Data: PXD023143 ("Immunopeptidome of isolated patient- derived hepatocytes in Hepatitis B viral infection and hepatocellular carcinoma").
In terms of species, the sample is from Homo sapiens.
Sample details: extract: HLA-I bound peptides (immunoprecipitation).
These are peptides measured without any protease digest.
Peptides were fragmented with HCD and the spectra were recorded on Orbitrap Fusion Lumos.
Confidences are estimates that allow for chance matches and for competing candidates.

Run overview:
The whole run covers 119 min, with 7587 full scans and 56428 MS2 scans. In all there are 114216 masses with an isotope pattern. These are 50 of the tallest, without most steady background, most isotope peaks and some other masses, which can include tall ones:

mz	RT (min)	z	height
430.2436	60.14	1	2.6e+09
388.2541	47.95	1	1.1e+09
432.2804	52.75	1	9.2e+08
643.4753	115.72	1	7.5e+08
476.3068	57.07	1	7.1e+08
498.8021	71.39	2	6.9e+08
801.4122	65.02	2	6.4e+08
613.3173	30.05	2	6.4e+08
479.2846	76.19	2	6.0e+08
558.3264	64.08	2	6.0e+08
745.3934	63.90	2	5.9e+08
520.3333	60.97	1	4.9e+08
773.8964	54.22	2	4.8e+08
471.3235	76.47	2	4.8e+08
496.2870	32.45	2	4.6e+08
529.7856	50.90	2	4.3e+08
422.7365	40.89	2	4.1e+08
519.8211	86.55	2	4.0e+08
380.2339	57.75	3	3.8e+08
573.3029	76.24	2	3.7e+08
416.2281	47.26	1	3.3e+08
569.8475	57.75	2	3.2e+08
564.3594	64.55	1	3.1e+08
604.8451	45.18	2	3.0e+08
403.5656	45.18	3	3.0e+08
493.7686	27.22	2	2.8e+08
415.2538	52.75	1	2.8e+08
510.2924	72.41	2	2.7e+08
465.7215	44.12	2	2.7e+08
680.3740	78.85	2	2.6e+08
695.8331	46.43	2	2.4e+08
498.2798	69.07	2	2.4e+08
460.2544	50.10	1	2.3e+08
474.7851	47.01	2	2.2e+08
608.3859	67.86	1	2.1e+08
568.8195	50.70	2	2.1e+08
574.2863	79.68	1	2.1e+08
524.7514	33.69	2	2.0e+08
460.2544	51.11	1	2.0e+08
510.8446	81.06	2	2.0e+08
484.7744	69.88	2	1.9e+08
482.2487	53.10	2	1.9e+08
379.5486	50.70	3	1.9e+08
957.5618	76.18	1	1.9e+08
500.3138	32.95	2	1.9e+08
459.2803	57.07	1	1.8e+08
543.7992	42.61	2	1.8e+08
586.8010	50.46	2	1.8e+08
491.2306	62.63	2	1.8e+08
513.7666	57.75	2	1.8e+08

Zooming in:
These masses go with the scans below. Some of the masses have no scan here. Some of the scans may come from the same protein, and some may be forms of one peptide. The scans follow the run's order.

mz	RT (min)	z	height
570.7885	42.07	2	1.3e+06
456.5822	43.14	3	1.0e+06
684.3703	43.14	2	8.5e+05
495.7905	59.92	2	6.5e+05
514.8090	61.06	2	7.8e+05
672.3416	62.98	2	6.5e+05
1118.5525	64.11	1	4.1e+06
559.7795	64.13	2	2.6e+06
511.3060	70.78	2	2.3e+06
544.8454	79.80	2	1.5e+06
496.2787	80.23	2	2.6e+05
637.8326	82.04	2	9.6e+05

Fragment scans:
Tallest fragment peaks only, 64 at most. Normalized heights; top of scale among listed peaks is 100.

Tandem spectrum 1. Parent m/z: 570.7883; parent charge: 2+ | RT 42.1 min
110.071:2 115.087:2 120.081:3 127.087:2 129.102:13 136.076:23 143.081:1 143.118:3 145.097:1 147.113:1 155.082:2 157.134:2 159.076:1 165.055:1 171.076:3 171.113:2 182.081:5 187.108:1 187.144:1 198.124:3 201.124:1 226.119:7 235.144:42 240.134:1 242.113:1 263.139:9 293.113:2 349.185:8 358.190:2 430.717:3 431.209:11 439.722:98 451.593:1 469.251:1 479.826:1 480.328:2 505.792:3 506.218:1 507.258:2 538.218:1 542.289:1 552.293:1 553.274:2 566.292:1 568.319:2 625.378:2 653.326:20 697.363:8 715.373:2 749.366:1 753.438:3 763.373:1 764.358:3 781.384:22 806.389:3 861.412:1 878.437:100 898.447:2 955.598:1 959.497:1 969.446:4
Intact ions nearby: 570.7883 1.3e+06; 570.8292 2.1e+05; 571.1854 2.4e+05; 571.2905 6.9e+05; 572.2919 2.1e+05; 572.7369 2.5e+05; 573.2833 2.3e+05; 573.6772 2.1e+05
Candidate: YVPQSRVEY, probability 0.99
From: Complement factor H-related protein 4 (CFHR4, Q92496) (or a close relative)
Annotated peaks:
878.44 → y7
439.72 → y7++
235.14 → a2
136.08 → Y immonium
781.38 → y6
653.33 → y5
431.21 → y7-NH3++
263.14 → b2
697.36 → int PQSRVE
226.12 → int PQ
182.08 → y1
430.72 → y7-H2O++
764.36 → y6-NH3
198.12 → int PQ-CO
293.11 → y2-H2O
568.32 → int PQSRV
763.37 → y6-H2O
469.25 → int PQSR
959.50 → b8
566.29 → y4
861.41 → y7-NH3

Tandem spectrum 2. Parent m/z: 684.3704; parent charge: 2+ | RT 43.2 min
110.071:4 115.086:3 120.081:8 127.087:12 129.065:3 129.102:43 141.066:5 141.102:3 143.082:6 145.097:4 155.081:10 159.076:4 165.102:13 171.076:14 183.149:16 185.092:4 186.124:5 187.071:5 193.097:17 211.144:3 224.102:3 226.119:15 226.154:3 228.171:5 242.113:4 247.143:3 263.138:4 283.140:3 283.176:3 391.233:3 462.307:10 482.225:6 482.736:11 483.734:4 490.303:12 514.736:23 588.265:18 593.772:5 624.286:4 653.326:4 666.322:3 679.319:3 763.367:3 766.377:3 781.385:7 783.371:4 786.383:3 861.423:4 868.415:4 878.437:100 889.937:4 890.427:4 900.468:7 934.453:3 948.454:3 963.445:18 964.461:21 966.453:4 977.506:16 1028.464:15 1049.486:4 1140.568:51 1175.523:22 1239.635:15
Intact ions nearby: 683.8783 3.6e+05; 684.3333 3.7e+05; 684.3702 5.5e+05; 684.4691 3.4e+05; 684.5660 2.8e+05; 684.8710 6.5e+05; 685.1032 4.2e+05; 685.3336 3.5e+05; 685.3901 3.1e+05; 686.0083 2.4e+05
Against scan 1, this peptide measures about 227.16 Da heavier. Recurring here: that scan's y5, y6 and y7. Moved by the same mass: that scan's b2 to 490.30 (b4 here).
Candidate: KVYVPQSRVEY, probability 0.99
From: Complement factor H-related protein 4 (CFHR4, Q92496) (or a close relative)
Annotated peaks:
878.44 → y7
1140.57 → y9
977.51 → y8
1239.64 → y10
490.30 → b4
462.31 → a4
781.39 → y6
228.17 → b2
653.33 → y5
211.14 → b2-NH3
391.23 → b3
763.37 → y6-H2O

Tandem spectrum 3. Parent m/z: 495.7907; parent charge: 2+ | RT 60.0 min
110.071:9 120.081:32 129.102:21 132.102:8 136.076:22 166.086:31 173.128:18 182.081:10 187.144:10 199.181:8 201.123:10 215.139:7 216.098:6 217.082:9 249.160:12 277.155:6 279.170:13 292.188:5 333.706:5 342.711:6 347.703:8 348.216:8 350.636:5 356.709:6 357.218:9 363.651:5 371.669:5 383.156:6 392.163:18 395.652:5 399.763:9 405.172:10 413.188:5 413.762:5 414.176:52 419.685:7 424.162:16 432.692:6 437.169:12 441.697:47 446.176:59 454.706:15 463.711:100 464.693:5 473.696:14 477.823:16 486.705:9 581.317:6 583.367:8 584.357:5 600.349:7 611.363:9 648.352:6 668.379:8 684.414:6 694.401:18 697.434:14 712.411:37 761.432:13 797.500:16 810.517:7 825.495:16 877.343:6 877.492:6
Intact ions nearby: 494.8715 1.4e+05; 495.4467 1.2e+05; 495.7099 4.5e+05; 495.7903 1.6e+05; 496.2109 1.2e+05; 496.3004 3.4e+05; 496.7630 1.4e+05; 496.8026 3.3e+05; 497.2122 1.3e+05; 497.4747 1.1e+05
Candidate: IQRNVTLF, probability 0.98
From: Insulin-induced gene 1 protein (INSIG1, O15503) (or a close relative)
Annotated peaks:
712.41 → b6
120.08 → F immonium
166.09 → y1
694.40 → b6-H2O
825.50 → b7
797.50 → a7
279.17 → y2
611.36 → b5
583.37 → a5
347.70 → b6-H2O++
684.41 → a6
356.71 → b6++
877.49 → y7

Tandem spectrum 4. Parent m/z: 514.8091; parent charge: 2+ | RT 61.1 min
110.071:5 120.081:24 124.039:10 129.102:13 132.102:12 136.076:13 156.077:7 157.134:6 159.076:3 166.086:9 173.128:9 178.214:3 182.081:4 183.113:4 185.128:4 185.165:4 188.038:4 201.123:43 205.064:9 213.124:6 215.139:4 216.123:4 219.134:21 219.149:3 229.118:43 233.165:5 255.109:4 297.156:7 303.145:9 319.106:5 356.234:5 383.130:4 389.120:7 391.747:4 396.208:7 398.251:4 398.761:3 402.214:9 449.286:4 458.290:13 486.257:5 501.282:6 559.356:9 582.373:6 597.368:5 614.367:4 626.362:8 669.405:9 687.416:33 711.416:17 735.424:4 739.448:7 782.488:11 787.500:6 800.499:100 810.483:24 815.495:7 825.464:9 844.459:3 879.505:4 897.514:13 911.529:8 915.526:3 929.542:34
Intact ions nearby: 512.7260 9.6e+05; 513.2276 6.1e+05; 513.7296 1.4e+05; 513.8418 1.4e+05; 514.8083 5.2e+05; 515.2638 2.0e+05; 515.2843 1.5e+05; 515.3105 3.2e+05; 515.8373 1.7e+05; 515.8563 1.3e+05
Candidate: VELQRIASI, probability 0.99
From: Armadillo repeat-containing protein 8 (ARMC8, Q8IUR7)
Annotated peaks:
800.50 → y7
229.12 → b2
201.12 → a2
929.54 → y8
687.42 → y6
810.48 → b7
219.13 → y2
897.51 → b8
132.10 → y1
782.49 → y7-H2O
669.41 → y6-H2O
559.36 → y5
911.53 → y8-H2O
626.36 → b5
739.45 → b6
157.13 → int IA-CO
185.13 → int IA
391.75 → y7-H2O++
879.51 → b8-H2O
398.25 → int LQR
159.08 → int AS

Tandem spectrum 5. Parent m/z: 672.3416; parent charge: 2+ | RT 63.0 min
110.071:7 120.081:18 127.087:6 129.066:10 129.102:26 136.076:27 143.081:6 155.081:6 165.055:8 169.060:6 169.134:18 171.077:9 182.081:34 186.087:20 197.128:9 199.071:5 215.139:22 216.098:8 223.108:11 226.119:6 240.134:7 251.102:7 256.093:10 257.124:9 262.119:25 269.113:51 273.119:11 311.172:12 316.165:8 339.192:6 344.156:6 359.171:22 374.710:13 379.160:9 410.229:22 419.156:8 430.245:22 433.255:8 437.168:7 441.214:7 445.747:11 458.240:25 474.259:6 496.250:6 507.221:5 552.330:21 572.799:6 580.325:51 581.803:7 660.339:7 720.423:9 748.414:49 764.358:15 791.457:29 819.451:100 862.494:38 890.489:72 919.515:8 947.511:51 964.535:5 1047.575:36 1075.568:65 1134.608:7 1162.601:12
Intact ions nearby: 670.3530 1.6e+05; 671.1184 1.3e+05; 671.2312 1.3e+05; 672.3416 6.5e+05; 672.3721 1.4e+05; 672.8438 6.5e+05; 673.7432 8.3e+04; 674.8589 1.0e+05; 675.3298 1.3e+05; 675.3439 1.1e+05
Candidate: RLYFPAAAGQSY, probability 0.99
From: Complement factor H-related protein 4 (CFHR4, Q92496)
Annotated peaks:
819.45 → b7
890.49 → b8
1075.57 → b10
580.33 → b4
947.51 → b9
269.11 → y2
748.41 → b6
862.49 → a8
1047.58 → a10
182.08 → y1
791.46 → a7
136.08 → Y immonium
410.23 → b7++
552.33 → a4
186.09 → int GQ
120.08 → F immonium
764.36 → y8
374.71 → b6++
1162.60 → b11
311.17 → int PAAA
445.75 → b8++
273.12 → int GQS
129.07 → int AG
720.42 → a6
379.16 → y3-H2O
257.12 → int AGQ
919.52 → a9
433.26 → b3
216.10 → int QS
316.17 → int FPA
251.10 → y2-H2O
437.17 → y4-NH3
1134.61 → a11
240.13 → int PAA
581.80 → b11++
344.16 → int AGQS
572.80 → b11-H2O++
143.08 → int AA
496.25 → int PAAAGQ
474.26 → b9++
507.22 → y5-H2O

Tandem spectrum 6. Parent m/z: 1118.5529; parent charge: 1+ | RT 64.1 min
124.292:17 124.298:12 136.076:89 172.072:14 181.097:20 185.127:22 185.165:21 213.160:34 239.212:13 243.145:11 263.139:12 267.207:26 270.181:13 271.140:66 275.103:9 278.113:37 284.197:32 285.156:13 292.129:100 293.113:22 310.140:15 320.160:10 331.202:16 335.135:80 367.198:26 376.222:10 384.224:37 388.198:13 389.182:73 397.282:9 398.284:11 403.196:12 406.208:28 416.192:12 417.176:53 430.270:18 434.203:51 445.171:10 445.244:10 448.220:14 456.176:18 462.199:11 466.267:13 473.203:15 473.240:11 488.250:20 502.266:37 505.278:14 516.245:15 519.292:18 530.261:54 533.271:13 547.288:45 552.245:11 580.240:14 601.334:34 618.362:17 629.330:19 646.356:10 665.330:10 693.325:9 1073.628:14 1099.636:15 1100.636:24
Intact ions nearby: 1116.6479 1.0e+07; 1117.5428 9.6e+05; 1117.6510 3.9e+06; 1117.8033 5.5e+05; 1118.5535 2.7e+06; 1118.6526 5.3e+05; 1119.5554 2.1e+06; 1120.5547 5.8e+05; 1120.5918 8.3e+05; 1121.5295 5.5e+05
Candidate: LVYNGVYQY, probability 0.99
From: Insulin-induced gene 1 protein (INSIG1, O15503) (or a close relative)
Annotated peaks:
292.13 → y2-H2O
136.08 → Y immonium
335.14 → int YNG
271.14 → int NGV
530.26 → b5-NH3
434.20 → int VYNG
547.29 → b5
213.16 → b2
185.17 → a2
629.33 → b6-NH3
519.29 → a5
618.36 → a6
310.14 → y2
473.20 → y3
448.22 → int GVYQ
473.24 → b4-NH3
320.16 → int GVY
646.36 → b6
376.22 → b3

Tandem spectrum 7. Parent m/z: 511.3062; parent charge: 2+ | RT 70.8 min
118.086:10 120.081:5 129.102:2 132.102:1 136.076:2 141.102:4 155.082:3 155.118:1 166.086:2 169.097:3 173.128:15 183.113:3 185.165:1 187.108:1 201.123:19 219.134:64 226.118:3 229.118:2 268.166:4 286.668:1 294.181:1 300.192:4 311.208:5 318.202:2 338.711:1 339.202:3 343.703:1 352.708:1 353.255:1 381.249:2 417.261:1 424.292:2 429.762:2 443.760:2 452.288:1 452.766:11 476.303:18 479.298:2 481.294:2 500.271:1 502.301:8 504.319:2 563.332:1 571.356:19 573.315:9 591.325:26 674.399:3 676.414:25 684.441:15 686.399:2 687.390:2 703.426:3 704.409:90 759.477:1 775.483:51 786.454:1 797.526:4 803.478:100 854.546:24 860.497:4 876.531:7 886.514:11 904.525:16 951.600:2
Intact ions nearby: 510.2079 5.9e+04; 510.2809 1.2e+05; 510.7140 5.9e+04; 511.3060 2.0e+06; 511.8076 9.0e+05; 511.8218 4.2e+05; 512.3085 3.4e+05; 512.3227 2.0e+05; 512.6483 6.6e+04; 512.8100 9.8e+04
Candidate: RLFSSIVTV, probability 0.90; else VTHLPVGVTV, probability 0.05
The fragments do not clearly separate these candidates.
Annotated peaks under the best match:
803.48 → b7
704.41 → b6
219.13 → y2
775.48 → a7
591.33 → b5
676.41 → a6
201.12 → y2-H2O
904.53 → b8
886.51 → b8-H2O
452.77 → b8++
118.09 → y1
573.32 → b5-H2O
502.30 → prec-H2O++
876.53 → a8
120.08 → F immonium
300.19 → y3-H2O
686.40 → b6-H2O
318.20 → y3
443.76 → b8-H2O++
786.45 → b7-NH3
343.70 → b6-H2O++
417.26 → b3
563.33 → a5
352.71 → b6++
Probable second peptide in the scan: APGIIPRISV, charge 2, m/z 511.82; its peaks: b2 169.10, b3 226.12, b4 339.20, b5 452.29, y5 571.36, y6 684.44, y7 797.53, y8 854.55, y9 951.60

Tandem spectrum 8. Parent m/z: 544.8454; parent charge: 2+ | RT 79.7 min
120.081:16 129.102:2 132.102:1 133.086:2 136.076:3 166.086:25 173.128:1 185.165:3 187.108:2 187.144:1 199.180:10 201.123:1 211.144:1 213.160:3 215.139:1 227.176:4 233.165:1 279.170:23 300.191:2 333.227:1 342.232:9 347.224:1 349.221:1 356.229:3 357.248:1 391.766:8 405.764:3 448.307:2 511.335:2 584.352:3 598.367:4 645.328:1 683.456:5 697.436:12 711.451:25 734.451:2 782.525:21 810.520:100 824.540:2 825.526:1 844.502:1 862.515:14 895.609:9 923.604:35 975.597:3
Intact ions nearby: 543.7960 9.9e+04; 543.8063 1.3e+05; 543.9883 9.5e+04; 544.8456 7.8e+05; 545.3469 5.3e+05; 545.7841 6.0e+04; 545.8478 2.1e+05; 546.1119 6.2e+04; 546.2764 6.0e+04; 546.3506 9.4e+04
Candidate: LLQRSLVLF, probability 0.99
From: Insulin-induced gene 1 protein (INSIG1, O15503)
Annotated peaks:
810.52 → b7
923.60 → b8
711.45 → b6
166.09 → y1
279.17 → y2
782.53 → a7
120.08 → F immonium
862.52 → y7
199.18 → a2
895.61 → a8
683.46 → a6
227.18 → b2
598.37 → b5
185.17 → int LV-CO
356.23 → b6++
975.60 → y8
213.16 → int LV
405.76 → b7++
511.34 → b4
734.45 → y6
300.19 → int SLV
347.22 → b6-H2O++
201.12 → int SL
173.13 → int SL-CO
844.50 → y7-H2O

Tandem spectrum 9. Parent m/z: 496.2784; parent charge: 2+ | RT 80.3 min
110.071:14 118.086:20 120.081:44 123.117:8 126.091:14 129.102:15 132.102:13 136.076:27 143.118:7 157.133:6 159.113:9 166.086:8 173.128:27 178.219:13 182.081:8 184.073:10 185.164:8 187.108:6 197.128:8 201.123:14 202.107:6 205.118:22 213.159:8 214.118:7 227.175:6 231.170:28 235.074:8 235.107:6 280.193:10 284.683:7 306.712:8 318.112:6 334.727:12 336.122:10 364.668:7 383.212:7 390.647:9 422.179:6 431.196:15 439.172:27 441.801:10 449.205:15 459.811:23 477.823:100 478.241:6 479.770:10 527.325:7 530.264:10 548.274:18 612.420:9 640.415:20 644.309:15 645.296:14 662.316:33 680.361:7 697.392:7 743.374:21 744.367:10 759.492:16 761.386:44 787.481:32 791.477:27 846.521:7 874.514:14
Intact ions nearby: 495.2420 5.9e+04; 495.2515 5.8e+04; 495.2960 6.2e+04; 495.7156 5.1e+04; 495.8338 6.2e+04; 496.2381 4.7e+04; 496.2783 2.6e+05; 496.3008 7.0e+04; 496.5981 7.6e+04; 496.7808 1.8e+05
Candidate: SM(+15.99)TLVNVLV, probability 0.99
From: Armadillo repeat-containing protein 8 (ARMC8, Q8IUR7)
Annotated peaks:
761.39 → b7
662.32 → b6
231.17 → y2
743.37 → b7-H2O
118.09 → y1
548.27 → b5
644.31 → b6-H2O
431.20 → b4-H2O
449.21 → b4
645.30 → b6-NH3
336.12 → b3
530.26 → b5-H2O
213.16 → y2-H2O
235.07 → b2
697.39 → b7-CH4SO
318.11 → b3-H2O

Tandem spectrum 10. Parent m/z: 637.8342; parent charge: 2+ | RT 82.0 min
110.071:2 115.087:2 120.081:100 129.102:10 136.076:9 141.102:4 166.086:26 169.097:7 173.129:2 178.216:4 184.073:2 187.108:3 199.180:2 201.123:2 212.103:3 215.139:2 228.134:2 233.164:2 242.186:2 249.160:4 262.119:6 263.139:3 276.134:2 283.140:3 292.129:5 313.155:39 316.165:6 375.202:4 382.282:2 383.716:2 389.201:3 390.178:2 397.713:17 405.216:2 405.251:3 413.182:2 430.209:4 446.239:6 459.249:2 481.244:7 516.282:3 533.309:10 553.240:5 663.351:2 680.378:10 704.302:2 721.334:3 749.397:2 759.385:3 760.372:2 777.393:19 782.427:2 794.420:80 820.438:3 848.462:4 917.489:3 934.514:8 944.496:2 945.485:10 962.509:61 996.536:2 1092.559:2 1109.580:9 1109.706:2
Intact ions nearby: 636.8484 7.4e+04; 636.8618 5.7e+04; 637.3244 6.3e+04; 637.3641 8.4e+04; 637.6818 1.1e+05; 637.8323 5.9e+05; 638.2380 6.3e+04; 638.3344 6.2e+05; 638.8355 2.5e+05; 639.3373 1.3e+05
Candidate: KLYQFNPAFF, probability 0.99
From: Eukaryotic translation initiation factor 3 subunit K (EIF3K, Q9UBQ5)
Annotated peaks:
120.08 → F immonium
794.42 → b6
962.51 → b8
313.16 → y2
166.09 → y1
777.39 → b6-NH3
397.71 → b6++
533.31 → b4
680.38 → b5
945.49 → b8-NH3
1109.58 → b9
136.08 → Y immonium
934.51 → a8
169.10 → int PA
481.24 → y4
446.24 → b7++
262.12 → int FN
316.17 → int PAF
292.13 → int YQ
553.24 → int YQFN
430.21 → int FNPA
141.10 → int PA-CO
283.14 → int NPA
405.25 → b3
389.20 → b6-NH3++
212.10 → int NP
516.28 → b4-NH3
390.18 → int QFN
1092.56 → b9-NH3
663.35 → b5-NH3
242.19 → b2
276.13 → int QF
405.22 → int LYQ
944.50 → b8-H2O

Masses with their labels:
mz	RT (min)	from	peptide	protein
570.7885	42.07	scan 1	YVPQSRVEY	CFHR4 (or a close relative)
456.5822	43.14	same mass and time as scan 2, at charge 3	KVYVPQSRVEY	CFHR4 (or a close relative)
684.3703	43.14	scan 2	KVYVPQSRVEY	CFHR4 (or a close relative)
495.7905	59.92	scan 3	IQRNVTLF	INSIG1 (or a close relative)
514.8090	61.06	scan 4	VELQRIASI	ARMC8
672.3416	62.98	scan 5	RLYFPAAAGQSY	CFHR4
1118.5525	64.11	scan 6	LVYNGVYQY	INSIG1 (or a close relative)
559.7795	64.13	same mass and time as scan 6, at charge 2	LVYNGVYQY	INSIG1 (or a close relative)
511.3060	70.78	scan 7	RLFSSIVTV	-
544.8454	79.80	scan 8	LLQRSLVLF	INSIG1
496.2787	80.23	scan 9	SM(+15.99)TLVNVLV	ARMC8
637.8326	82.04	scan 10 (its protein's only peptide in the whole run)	KLYQFNPAFF	EIF3K (rests on one peptide)

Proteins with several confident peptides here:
- Scans 1, 2 and 5: 3 peptides of Complement factor H-related protein 4 (CFHR4, Q92496). These scans cover residues 41-52 and 475-485 of its 578 residues. 2 of the peptides could also come from a close relative.
- Scans 3, 6 and 8: 3 peptides of Insulin-induced gene 1 protein (INSIG1, O15503). These scans cover residues 84-92, 107-114 and 228-236 of its 277 residues. 2 of the peptides could also come from a close relative.
- Scans 4 and 9: 2 peptides of Armadillo repeat-containing protein 8 (ARMC8, Q8IUR7). These scans cover residues 223-231 and 312-320 of its 673 residues.